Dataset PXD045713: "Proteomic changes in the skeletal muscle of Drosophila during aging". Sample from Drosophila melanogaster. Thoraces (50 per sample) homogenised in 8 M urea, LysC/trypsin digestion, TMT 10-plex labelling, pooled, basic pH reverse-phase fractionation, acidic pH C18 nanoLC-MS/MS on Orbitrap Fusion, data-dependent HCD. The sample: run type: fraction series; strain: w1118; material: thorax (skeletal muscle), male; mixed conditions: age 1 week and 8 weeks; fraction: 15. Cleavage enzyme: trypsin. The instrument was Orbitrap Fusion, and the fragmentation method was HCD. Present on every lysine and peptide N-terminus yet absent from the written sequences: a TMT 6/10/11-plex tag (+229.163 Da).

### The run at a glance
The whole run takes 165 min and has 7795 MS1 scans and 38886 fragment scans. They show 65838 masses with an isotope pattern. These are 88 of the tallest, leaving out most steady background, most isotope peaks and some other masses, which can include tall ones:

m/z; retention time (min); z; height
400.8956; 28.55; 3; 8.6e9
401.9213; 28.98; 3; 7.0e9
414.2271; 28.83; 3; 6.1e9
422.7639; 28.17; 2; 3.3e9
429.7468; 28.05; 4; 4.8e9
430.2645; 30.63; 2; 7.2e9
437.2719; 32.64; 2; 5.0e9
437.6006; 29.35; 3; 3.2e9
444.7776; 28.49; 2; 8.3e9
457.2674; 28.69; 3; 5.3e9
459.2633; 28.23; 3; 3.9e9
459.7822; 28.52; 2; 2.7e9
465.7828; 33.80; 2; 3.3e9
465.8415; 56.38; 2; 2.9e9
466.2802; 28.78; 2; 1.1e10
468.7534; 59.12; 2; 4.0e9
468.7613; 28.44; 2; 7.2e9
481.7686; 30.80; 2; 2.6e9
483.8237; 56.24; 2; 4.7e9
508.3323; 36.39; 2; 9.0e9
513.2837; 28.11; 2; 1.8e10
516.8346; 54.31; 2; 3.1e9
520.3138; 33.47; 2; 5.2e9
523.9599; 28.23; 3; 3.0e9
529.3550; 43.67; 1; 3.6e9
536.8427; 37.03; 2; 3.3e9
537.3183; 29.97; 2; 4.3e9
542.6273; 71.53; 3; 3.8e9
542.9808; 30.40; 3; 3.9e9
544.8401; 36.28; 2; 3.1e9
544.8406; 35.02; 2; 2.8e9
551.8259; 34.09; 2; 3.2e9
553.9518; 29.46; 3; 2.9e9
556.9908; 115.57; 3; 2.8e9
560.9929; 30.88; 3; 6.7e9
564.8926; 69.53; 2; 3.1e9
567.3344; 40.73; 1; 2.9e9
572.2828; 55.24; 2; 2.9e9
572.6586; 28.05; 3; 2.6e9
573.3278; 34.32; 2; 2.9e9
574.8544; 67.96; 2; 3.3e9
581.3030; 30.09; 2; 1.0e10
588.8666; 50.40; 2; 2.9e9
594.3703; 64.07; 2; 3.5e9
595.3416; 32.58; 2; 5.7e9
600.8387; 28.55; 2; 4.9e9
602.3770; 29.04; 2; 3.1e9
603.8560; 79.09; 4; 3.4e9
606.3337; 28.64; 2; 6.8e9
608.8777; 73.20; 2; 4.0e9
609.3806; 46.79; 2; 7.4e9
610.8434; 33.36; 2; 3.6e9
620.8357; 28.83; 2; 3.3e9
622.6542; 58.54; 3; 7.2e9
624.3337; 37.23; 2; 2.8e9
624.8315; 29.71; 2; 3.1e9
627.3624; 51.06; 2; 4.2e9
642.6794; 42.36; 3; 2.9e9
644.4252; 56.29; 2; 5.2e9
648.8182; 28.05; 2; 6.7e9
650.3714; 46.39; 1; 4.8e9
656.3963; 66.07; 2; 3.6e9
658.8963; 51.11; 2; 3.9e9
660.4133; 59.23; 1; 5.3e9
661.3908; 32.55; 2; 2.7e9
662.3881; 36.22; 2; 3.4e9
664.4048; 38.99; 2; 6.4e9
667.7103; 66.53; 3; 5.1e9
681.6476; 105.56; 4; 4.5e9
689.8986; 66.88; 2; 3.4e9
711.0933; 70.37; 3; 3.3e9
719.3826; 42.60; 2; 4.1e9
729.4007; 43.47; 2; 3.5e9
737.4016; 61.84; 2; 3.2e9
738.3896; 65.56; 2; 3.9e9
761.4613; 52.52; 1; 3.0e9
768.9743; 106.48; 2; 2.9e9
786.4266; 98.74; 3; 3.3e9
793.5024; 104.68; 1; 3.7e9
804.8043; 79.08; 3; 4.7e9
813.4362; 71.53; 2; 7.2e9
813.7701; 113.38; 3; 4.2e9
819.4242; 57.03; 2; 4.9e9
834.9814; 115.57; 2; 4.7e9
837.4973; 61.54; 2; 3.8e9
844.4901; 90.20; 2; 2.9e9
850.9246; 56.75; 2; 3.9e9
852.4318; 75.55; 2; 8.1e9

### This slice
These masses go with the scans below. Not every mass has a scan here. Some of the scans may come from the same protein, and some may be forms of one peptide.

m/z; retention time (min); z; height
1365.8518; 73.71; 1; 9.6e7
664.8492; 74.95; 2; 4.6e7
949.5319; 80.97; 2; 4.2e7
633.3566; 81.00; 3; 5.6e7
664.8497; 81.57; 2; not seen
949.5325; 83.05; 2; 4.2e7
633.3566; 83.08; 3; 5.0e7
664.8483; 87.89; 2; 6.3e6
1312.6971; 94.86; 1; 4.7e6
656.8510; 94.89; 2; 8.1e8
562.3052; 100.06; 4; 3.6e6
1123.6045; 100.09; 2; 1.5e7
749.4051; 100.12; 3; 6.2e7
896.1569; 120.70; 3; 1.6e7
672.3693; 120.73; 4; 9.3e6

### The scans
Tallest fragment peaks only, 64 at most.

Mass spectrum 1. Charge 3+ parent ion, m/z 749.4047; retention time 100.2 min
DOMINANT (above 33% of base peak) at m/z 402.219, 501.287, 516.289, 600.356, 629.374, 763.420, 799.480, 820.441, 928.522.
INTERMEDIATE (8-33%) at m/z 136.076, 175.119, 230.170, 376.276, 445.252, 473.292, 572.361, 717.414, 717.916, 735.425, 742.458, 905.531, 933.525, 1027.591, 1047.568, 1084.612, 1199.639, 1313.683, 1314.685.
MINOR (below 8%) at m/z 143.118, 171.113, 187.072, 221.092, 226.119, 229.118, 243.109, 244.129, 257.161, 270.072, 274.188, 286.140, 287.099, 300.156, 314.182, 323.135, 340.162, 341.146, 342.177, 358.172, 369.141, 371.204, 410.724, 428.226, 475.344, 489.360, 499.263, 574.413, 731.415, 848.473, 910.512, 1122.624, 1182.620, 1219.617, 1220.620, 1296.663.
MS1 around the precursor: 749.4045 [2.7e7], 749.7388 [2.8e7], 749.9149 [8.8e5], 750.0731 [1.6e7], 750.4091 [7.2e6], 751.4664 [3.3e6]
Annotated peaks:
| m/z | ion |
|---|---|
| 175.119 | y1 |
| 274.188 | y2 |
| 445.252 | y4 |
| 516.289 | y5 |
| 629.374 | y6 |
| 742.458 | y7 |
| 799.480 | y8 |
| 928.522 | y9 |
| 1027.591 | y10 |
| 1084.612 | y11 |
| 1199.639 | y12 |
| 1313.683 | y13 |
| 402.219 | b2 |
| 501.287 | b3 |
| 600.356 | b4 |
| 763.420 | b5 |
| 820.441 | b6 |
| 933.525 | b7 |
| 1047.568 | b8 |
| 1219.617 | b10 |
| 257.161 | y2-NH3 |
| 371.204 | y3-NH3 |
| 428.226 | y4-NH3 |
| 499.263 | y5-NH3 |
| 910.512 | y9-H2O |
| 1182.620 | y12-NH3 |
| 1296.663 | y13-NH3 |
| 473.292 | a3 |
| 572.361 | a4 |
| 735.425 | a5 |
| 905.531 | a7 |
| 143.118 | int(GI-CO) |
| 171.113 | int(GI) |
| 187.072 | int(EG) |
| 221.092 | int(YG) |
| 229.118 | int(VE) |
| 243.109 | int(AGN) |
| 286.140 | int(GVE) |
| 287.099 | int(NDG) |
| 300.156 | int(EGL) |
| 342.177 | int(AGNV) |
| 136.076 | immonium Y |
| 230.170 | tag ion |
| 1220.620 | b10 M+1 |
| 1314.685 | y13 M+1 |
Sequence: GDVVYGINDGVEGLIAGNVR (99%)

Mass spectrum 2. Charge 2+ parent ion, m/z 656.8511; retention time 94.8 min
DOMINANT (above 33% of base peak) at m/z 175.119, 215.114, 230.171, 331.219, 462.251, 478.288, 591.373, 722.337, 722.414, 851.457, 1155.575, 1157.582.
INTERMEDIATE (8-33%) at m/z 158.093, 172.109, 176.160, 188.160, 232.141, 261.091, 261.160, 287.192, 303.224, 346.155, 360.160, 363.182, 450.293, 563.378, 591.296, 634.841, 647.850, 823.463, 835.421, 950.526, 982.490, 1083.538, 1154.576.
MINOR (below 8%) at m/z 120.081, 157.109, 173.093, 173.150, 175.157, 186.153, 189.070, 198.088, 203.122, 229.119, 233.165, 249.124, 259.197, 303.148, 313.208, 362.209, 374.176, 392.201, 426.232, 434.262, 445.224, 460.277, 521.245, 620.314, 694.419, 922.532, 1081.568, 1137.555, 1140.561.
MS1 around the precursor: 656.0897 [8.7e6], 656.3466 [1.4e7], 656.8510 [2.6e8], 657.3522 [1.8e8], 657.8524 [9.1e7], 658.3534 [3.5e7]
Annotated peaks:
| m/z | ion |
|---|---|
| 175.119 | y1 |
| 232.141 | y2 |
| 363.182 | y3 |
| 462.251 | y4 |
| 591.296 | y5 |
| 722.337 | y6 |
| 835.421 | y7 |
| 982.490 | y8 |
| 331.219 | b1 |
| 478.288 | b2 |
| 591.373 | b3 |
| 722.414 | b4 |
| 851.457 | b5 |
| 950.526 | b6 |
| 1081.568 | b7 |
| 157.109 | y1-H2O |
| 158.093 | y1-NH3 |
| 215.114 | y2-NH3 |
| 346.155 | y3-NH3 |
| 445.224 | y4-NH3 |
| 460.277 | b2-H2O |
| 303.224 | a1 |
| 450.293 | a2 |
| 563.378 | a3 |
| 694.419 | a4 |
| 823.463 | a5 |
| 922.532 | a6 |
| 647.850 | precursor-H2O^2+ |
| 189.070 | int(MG) |
| 229.119 | int(EV) |
| 233.165 | int(FI-CO) |
| 261.091 | int(ME) |
| 261.160 | int(FI) |
| 360.160 | int(MEV) |
| 374.176 | int(IME) |
| 392.201 | int(FIM) |
| 521.245 | int(FIME) |
| 120.081 | immonium F |
| 230.171 | tag ion |
Sequence: TFIMEVMGR (99%)

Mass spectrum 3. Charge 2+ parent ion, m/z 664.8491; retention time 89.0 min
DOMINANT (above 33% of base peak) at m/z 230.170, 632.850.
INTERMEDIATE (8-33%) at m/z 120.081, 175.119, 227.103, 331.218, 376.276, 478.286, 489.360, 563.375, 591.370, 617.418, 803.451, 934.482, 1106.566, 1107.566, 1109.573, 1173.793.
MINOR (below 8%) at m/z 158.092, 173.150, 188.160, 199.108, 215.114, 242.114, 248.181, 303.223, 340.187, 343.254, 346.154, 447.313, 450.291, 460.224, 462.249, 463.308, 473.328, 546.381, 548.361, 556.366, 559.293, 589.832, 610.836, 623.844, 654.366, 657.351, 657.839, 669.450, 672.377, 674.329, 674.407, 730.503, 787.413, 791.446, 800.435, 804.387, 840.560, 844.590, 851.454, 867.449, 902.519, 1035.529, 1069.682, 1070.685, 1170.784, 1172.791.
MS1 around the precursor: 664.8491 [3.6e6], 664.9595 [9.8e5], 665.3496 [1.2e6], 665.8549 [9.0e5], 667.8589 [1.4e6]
Compared with scan 2, this peptide measures about 16.00 Da heavier. Recurring here: scan 2's b1, b2, b3, y1 and y4. Moved by the same mass: scan 2's b5 to 867.449.
Annotated peaks:
| m/z | ion |
|---|---|
| 175.119 | y1 |
| 462.249 | y4 |
| 331.218 | b1 |
| 478.286 | b2 |
| 591.370 | b3 |
| 867.449 | b5 |
| 158.092 | y1-NH3 |
| 215.114 | y2-NH3 |
| 346.154 | y3-NH3 |
| 674.329 | y6-CH4SO |
| 787.413 | y7-CH4SO |
| 934.482 | y8-CH4SO |
| 674.407 | b4-CH4SO |
| 803.451 | b5-CH4SO |
| 902.519 | b6-CH4SO |
| 303.223 | a1 |
| 450.291 | a2 |
| 563.375 | a3 |
| 632.850 | precursor-CH4SO^2+ |
| 120.081 | immonium F |
| 230.170 | tag ion |
Sequence: TFIM[+15.9949]EVMGR (99%)

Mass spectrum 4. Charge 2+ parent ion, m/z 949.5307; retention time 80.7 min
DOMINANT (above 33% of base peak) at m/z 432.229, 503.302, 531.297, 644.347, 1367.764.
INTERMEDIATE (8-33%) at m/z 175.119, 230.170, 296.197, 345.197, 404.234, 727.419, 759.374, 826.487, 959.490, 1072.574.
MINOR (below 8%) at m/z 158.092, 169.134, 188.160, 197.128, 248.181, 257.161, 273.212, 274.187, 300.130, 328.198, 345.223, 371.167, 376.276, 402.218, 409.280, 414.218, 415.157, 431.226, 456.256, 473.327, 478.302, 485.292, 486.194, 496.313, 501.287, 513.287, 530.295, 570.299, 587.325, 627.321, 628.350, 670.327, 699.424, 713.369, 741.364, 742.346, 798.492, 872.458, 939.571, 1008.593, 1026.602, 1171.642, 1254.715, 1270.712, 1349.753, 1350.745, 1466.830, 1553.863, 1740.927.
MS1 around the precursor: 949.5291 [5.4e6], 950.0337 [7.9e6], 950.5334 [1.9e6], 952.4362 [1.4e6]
Annotated peaks:
| m/z | ion |
|---|---|
| 175.119 | y1 |
| 274.187 | y2 |
| 345.223 | y3 |
| 587.325 | y5 |
| 644.347 | y6 |
| 759.374 | y7 |
| 872.458 | y8 |
| 959.490 | y9 |
| 1072.574 | y10 |
| 1171.642 | y11 |
| 1270.712 | y12 |
| 1367.764 | y13 |
| 1466.830 | y14 |
| 345.197 | b1 |
| 432.229 | b2 |
| 531.297 | b3 |
| 628.350 | b4 |
| 727.419 | b5 |
| 826.487 | b6 |
| 939.571 | b7 |
| 1026.602 | b8 |
| 1254.715 | b10 |
| 158.092 | y1-NH3 |
| 257.161 | y2-NH3 |
| 328.198 | y3-NH3 |
| 456.256 | y4-NH3 |
| 570.299 | y5-NH3 |
| 627.321 | y6-NH3 |
| 741.364 | y7-H2O |
| 742.346 | y7-NH3 |
| 1349.753 | y13-H2O |
| 1350.745 | y13-NH3 |
| 414.218 | b2-H2O |
| 513.287 | b3-H2O |
| 1008.593 | b8-H2O |
| 404.234 | a2 |
| 503.302 | a3 |
| 699.424 | a5 |
| 798.492 | a6 |
| 169.134 | int(VP-CO) |
| 197.128 | int(VP) |
| 296.197 | int(VPV) |
| 300.130 | int(GNQ) |
| 371.167 | int(GNQA) |
| 409.280 | int(PVVI) |
| 415.157 | int(DGNQ) |
| 496.313 | int(PVVIS) |
| 230.170 | tag ion |
Sequence: DSVPVVISLDGNQAVR (99%)

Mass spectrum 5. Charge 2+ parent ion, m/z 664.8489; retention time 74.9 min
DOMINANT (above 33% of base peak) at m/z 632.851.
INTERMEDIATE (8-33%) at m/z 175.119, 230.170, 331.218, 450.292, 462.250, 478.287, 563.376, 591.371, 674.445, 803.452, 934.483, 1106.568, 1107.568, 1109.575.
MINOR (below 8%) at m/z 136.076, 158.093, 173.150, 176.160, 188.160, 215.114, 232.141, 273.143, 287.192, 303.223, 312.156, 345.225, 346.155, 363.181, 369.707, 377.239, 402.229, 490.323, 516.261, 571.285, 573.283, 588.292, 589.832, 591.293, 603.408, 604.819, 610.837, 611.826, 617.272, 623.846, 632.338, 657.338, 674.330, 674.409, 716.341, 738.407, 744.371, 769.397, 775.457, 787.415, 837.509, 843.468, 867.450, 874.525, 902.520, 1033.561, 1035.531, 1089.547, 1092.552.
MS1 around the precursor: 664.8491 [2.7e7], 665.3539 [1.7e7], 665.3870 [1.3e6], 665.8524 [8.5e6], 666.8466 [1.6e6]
Same precursor as scan 3, but 14 min earlier. The peaks in common include scan 3's b1, b2, b3, b5, y1 and y4.
Annotated peaks:
| m/z | ion |
|---|---|
| 175.119 | y1 |
| 232.141 | y2 |
| 363.181 | y3 |
| 462.250 | y4 |
| 591.293 | y5 |
| 331.218 | b1 |
| 478.287 | b2 |
| 591.371 | b3 |
| 738.407 | b4 |
| 867.450 | b5 |
| 158.093 | y1-NH3 |
| 215.114 | y2-NH3 |
| 346.155 | y3-NH3 |
| 573.283 | y5-H2O |
| 674.330 | y6-CH4SO |
| 787.415 | y7-CH4SO |
| 934.483 | y8-CH4SO |
| 674.409 | b4-CH4SO |
| 803.452 | b5-CH4SO |
| 902.520 | b6-CH4SO |
| 1033.561 | b7-CH4SO |
| 303.223 | a1 |
| 450.292 | a2 |
| 563.376 | a3 |
| 632.851 | precursor-CH4SO^2+ |
| 230.170 | tag ion |
Sequence: TFIM[+15.9949]EVMGR (99%)

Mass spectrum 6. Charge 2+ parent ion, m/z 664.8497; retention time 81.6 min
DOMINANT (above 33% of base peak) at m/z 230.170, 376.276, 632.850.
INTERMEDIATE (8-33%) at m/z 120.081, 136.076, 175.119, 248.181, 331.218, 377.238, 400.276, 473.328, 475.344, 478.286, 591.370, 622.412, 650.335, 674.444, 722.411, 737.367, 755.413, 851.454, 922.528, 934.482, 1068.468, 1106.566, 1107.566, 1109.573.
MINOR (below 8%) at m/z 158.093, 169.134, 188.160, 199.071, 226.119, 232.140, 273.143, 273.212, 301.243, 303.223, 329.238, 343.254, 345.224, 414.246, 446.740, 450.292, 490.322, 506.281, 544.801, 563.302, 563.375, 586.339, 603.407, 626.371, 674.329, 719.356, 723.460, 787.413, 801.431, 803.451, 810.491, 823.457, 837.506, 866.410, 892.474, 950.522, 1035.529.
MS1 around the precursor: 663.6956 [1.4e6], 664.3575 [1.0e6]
Same precursor as scan 3, but 7 min earlier. A modification may sit on another residue here, which would move the fragments between the two sites. Shared peaks include that scan's b1, b2, b3 and y1.
Annotated peaks:
| m/z | ion |
|---|---|
| 175.119 | y1 |
| 232.140 | y2 |
| 331.218 | b1 |
| 478.286 | b2 |
| 591.370 | b3 |
| 722.411 | b4 |
| 851.454 | b5 |
| 950.522 | b6 |
| 158.093 | y1-NH3 |
| 414.246 | y4-CH4SO |
| 674.329 | y6-CH4SO |
| 787.413 | y7-CH4SO |
| 934.482 | y8-CH4SO |
| 303.223 | a1 |
| 450.292 | a2 |
| 563.375 | a3 |
| 823.457 | a5 |
| 922.528 | a6 |
| 632.850 | precursor-CH4SO^2+ |
| 120.081 | immonium F |
| 230.170 | tag ion |
Sequence: TFIMEVM[+15.9949]GR (99%)
Likely also present: FEGSSESDLSTFVK (3+), giving y1 376.276, y2 475.344, b2 506.281, b3 563.302, y3 622.412, b4 650.335, y4 723.460, b5 737.367, y5 810.491, b6 866.410, b8 1068.468

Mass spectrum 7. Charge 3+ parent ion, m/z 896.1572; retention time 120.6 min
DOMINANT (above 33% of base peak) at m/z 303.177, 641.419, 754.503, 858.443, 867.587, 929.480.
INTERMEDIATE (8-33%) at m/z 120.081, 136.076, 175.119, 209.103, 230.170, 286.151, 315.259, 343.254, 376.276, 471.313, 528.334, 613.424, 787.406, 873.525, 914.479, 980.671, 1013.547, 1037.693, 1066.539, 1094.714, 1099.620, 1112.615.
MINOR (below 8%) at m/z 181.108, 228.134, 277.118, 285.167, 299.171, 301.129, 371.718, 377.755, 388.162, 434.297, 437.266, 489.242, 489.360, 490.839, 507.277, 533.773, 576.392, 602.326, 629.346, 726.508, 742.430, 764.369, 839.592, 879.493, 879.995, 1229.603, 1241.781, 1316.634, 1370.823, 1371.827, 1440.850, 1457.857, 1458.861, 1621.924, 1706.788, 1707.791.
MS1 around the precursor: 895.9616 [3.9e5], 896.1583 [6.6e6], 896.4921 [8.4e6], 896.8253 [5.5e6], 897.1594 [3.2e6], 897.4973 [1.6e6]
Annotated peaks:
| m/z | ion |
|---|---|
| 175.119 | y1 |
| 303.177 | y2 |
| 489.242 | y4 |
| 602.326 | y5 |
| 787.406 | y7 |
| 858.443 | y8 |
| 929.480 | y9 |
| 1066.539 | y10 |
| 533.773 | y10^2+ |
| 1229.603 | y11 |
| 1316.634 | y12 |
| 1706.788 | y16 |
| 343.254 | b1 |
| 471.313 | b2 |
| 528.334 | b3 |
| 641.419 | b4 |
| 754.503 | b5 |
| 867.587 | b6 |
| 980.671 | b7 |
| 1037.693 | b8 |
| 1094.714 | b9 |
| 1241.781 | b10 |
| 1370.823 | b11 |
| 1457.857 | b12 |
| 879.493 | b14^2+ |
| 1099.620 | b19^2+ |
| 285.167 | y2-H2O |
| 286.151 | y2-NH3 |
| 315.259 | a1 |
| 613.424 | a4 |
| 726.508 | a5 |
| 839.592 | a6 |
| 181.108 | int(HA-CO) |
| 209.103 | int(HA) |
| 228.134 | int(IGG) |
| 277.118 | int(FE) |
| 299.171 | int(QGL) |
| 301.129 | int(YH) |
| 388.162 | int(SYH) |
| 120.081 | immonium F |
| 136.076 | immonium Y |
| 230.170 | tag ion |
| 879.995 | b14^2+ M+1 |
| 1371.827 | b11 M+1 |
| 1458.861 | b12 M+1 |
| 1707.791 | y16 M+1 |
Sequence: IQGLLIIGGFESYHAAGQIADQR (99%)

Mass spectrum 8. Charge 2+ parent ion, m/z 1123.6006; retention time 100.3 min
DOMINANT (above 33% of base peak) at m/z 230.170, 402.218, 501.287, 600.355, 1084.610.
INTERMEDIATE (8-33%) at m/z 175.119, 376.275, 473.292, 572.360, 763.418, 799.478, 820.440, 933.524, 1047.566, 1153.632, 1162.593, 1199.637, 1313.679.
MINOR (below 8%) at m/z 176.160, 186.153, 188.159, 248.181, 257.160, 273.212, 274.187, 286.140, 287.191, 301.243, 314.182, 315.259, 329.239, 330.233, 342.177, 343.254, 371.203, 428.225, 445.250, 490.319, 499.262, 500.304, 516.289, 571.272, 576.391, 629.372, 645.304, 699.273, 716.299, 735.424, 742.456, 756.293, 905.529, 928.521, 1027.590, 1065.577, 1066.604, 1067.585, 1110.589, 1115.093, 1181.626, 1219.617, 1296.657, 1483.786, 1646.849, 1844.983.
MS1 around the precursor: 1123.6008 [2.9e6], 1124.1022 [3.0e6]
The same neutral mass as scan 1, at another charge and at about the same time. Recurring here: scan 1's y6, y7, y8, y9, y10, y11, y12 and y13.
Annotated peaks:
| m/z | ion |
|---|---|
| 175.119 | y1 |
| 274.187 | y2 |
| 445.250 | y4 |
| 516.289 | y5 |
| 629.372 | y6 |
| 742.456 | y7 |
| 799.478 | y8 |
| 928.521 | y9 |
| 1027.590 | y10 |
| 1084.610 | y11 |
| 1199.637 | y12 |
| 1313.679 | y13 |
| 1483.786 | y15 |
| 1646.849 | y16 |
| 1844.983 | y18 |
| 287.191 | b1 |
| 402.218 | b2 |
| 501.287 | b3 |
| 600.355 | b4 |
| 763.418 | b5 |
| 820.440 | b6 |
| 933.524 | b7 |
| 1047.566 | b8 |
| 1162.593 | b9 |
| 1219.617 | b10 |
| 257.160 | y2-NH3 |
| 371.203 | y3-NH3 |
| 428.225 | y4-NH3 |
| 499.262 | y5-NH3 |
| 1066.604 | y11-H2O |
| 1067.585 | y11-NH3 |
| 1181.626 | y12-H2O |
| 1296.657 | y13-NH3 |
| 473.292 | a3 |
| 572.360 | a4 |
| 735.424 | a5 |
| 905.529 | a7 |
| 1115.093 | precursor-NH3^2+ |
| 286.140 | int(GVE) |
| 342.177 | int(AGNV) |
| 230.170 | tag ion |
Sequence: GDVVYGINDGVEGLIAGNVR (99%)

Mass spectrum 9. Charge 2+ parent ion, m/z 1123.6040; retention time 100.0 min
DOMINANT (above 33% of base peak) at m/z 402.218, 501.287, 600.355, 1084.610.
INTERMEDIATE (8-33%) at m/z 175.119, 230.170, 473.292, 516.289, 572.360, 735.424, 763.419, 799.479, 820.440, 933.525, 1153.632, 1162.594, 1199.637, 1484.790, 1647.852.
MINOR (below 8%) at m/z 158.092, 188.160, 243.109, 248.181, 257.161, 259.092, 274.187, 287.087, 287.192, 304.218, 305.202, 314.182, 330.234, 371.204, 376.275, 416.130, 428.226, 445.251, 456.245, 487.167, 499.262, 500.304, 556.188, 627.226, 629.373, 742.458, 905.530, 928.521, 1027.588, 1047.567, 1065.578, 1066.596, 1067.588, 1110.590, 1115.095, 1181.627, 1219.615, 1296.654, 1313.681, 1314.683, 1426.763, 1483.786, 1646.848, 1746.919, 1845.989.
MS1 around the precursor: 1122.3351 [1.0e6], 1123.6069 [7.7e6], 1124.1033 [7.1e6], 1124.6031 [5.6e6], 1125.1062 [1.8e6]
The same neutral mass as scan 1, at another charge and at about the same time. Recurring here: that scan's y6, y7, y8, y9, y10, y11, y12 and y13.
Annotated peaks:
| m/z | ion |
|---|---|
| 175.119 | y1 |
| 274.187 | y2 |
| 445.251 | y4 |
| 516.289 | y5 |
| 629.373 | y6 |
| 742.458 | y7 |
| 799.479 | y8 |
| 928.521 | y9 |
| 1027.588 | y10 |
| 1084.610 | y11 |
| 1199.637 | y12 |
| 1313.681 | y13 |
| 1426.763 | y14 |
| 1483.786 | y15 |
| 1646.848 | y16 |
| 287.192 | b1 |
| 402.218 | b2 |
| 501.287 | b3 |
| 600.355 | b4 |
| 763.419 | b5 |
| 820.440 | b6 |
| 933.525 | b7 |
| 1047.567 | b8 |
| 1162.594 | b9 |
| 1219.615 | b10 |
| 158.092 | y1-NH3 |
| 257.161 | y2-NH3 |
| 371.204 | y3-NH3 |
| 428.226 | y4-NH3 |
| 499.262 | y5-NH3 |
| 1066.596 | y11-H2O |
| 1067.588 | y11-NH3 |
| 1181.627 | y12-H2O |
| 1296.654 | y13-NH3 |
| 473.292 | a3 |
| 572.360 | a4 |
| 735.424 | a5 |
| 905.530 | a7 |
| 1115.095 | precursor-NH3^2+ |
| 243.109 | int(AGN) |
| 230.170 | tag ion |
| 1314.683 | y13 M+1 |
| 1484.790 | y15 M+1 |
| 1647.852 | y16 M+1 |
Sequence: GDVVYGINDGVEGLIAGNVR (99%)

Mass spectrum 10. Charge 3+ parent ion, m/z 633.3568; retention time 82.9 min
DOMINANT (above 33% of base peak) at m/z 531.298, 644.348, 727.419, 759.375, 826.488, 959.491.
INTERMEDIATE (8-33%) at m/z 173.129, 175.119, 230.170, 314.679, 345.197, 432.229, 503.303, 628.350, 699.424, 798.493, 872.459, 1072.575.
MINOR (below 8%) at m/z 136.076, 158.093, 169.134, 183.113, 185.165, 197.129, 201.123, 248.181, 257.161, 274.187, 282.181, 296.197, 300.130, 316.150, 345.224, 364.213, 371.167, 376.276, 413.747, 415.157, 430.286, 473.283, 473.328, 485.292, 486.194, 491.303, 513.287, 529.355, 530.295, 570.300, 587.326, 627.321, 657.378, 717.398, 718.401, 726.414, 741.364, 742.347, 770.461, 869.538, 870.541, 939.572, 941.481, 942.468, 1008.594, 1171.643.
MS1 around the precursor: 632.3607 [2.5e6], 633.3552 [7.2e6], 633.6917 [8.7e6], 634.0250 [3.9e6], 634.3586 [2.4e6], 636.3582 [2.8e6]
The same neutral mass as scan 4, at another charge, but 2 min later. The peaks in common include that scan's y3, y5, y6, y7, y8, y9, y10 and y11.
Annotated peaks:
| m/z | ion |
|---|---|
| 175.119 | y1 |
| 274.187 | y2 |
| 345.224 | y3 |
| 473.283 | y4 |
| 587.326 | y5 |
| 644.348 | y6 |
| 759.375 | y7 |
| 872.459 | y8 |
| 959.491 | y9 |
| 1072.575 | y10 |
| 1171.643 | y11 |
| 345.197 | b1 |
| 432.229 | b2 |
| 531.298 | b3 |
| 628.350 | b4 |
| 727.419 | b5 |
| 826.488 | b6 |
| 939.572 | b7 |
| 158.093 | y1-NH3 |
| 257.161 | y2-NH3 |
| 570.300 | y5-NH3 |
| 627.321 | y6-NH3 |
| 741.364 | y7-H2O |
| 742.347 | y7-NH3 |
| 941.481 | y9-H2O |
| 942.468 | y9-NH3 |
| 513.287 | b3-H2O |
| 1008.594 | b8-H2O |
| 503.303 | a3 |
| 699.424 | a5 |
| 798.493 | a6 |
| 169.134 | int(VP-CO) |
| 173.129 | int(IS-CO) |
| 183.113 | int(IS-H2O) |
| 197.129 | int(VP) |
| 201.123 | int(IS) |
| 296.197 | int(VPV) |
| 300.130 | int(GNQ) |
| 316.150 | int(SLD) |
| 371.167 | int(GNQA) |
| 415.157 | int(DGNQ) |
| 230.170 | tag ion |
Sequence: DSVPVVISLDGNQAVR (99%)

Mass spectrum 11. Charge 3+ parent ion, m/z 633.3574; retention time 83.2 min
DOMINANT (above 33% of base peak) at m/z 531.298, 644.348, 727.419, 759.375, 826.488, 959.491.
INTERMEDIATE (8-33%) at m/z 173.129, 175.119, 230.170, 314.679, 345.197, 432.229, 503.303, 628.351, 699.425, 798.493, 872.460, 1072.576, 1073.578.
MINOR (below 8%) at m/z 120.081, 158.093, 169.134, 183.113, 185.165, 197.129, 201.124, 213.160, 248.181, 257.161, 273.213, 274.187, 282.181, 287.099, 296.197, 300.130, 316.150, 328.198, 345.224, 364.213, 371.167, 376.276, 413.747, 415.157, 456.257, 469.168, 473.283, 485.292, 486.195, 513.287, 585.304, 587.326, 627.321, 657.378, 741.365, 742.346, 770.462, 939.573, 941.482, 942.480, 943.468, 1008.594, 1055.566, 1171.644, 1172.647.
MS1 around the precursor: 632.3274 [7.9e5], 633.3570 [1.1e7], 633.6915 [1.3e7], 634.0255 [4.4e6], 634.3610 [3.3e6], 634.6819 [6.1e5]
The same precursor as scan 10 and at about the same time. Recurring here: scan 10's y4, y5, y6, y7, y8, y9, y10 and y11.
Annotated peaks:
| m/z | ion |
|---|---|
| 175.119 | y1 |
| 274.187 | y2 |
| 345.224 | y3 |
| 473.283 | y4 |
| 587.326 | y5 |
| 644.348 | y6 |
| 759.375 | y7 |
| 872.460 | y8 |
| 959.491 | y9 |
| 1072.576 | y10 |
| 1171.644 | y11 |
| 345.197 | b1 |
| 432.229 | b2 |
| 531.298 | b3 |
| 628.351 | b4 |
| 727.419 | b5 |
| 826.488 | b6 |
| 939.573 | b7 |
| 158.093 | y1-NH3 |
| 257.161 | y2-NH3 |
| 328.198 | y3-NH3 |
| 456.257 | y4-NH3 |
| 627.321 | y6-NH3 |
| 741.365 | y7-H2O |
| 742.346 | y7-NH3 |
| 941.482 | y9-H2O |
| 513.287 | b3-H2O |
| 1008.594 | b8-H2O |
| 503.303 | a3 |
| 699.425 | a5 |
| 798.493 | a6 |
| 169.134 | int(VP-CO) |
| 173.129 | int(IS-CO) |
| 183.113 | int(IS-H2O) |
| 185.165 | int(VI-CO) |
| 197.129 | int(VP) |
| 201.124 | int(IS) |
| 213.160 | int(VI) |
| 287.099 | int(DGN) |
| 296.197 | int(VPV) |
| 300.130 | int(GNQ) |
| 316.150 | int(SLD) |
| 371.167 | int(GNQA) |
| 415.157 | int(DGNQ) |
| 230.170 | tag ion |
| 942.480 | y9-H2O M+1 |
| 1073.578 | y10 M+1 |
| 1172.647 | y11 M+1 |
Sequence: DSVPVVISLDGNQAVR (99%)

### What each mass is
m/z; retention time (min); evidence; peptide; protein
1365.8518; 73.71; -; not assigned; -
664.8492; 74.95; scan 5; TFIM[+15.9949]EVMGR; Pfk
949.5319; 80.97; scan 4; DSVPVVISLDGNQAVR; Pfk
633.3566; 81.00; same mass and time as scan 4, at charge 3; DSVPVVISLDGNQAVR; Pfk
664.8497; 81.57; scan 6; TFIMEVM[+15.9949]GR; Pfk
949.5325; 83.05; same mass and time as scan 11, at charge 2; DSVPVVISLDGNQAVR; Pfk
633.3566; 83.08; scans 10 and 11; DSVPVVISLDGNQAVR; Pfk
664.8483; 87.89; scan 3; TFIM[+15.9949]EVMGR; Pfk
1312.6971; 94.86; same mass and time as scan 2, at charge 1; TFIMEVMGR; Pfk
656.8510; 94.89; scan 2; TFIMEVMGR; Pfk
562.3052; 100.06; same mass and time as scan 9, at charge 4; GDVVYGINDGVEGLIAGNVR; Pfk
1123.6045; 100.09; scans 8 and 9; GDVVYGINDGVEGLIAGNVR; Pfk
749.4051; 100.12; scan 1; GDVVYGINDGVEGLIAGNVR; Pfk
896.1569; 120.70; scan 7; IQGLLIIGGFESYHAAGQIADQR; Pfk
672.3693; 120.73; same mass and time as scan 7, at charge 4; IQGLLIIGGFESYHAAGQIADQR; Pfk

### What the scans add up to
- Scans 1, 2, 3, 4, 5, 6, 7, 8, 9, 10 and 11: 4 peptides of ATP-dependent 6-phosphofructokinase (Pfk, P52034). These scans cover residues 204-212, 332-347, 439-458 and 499-521 of its 788 residues.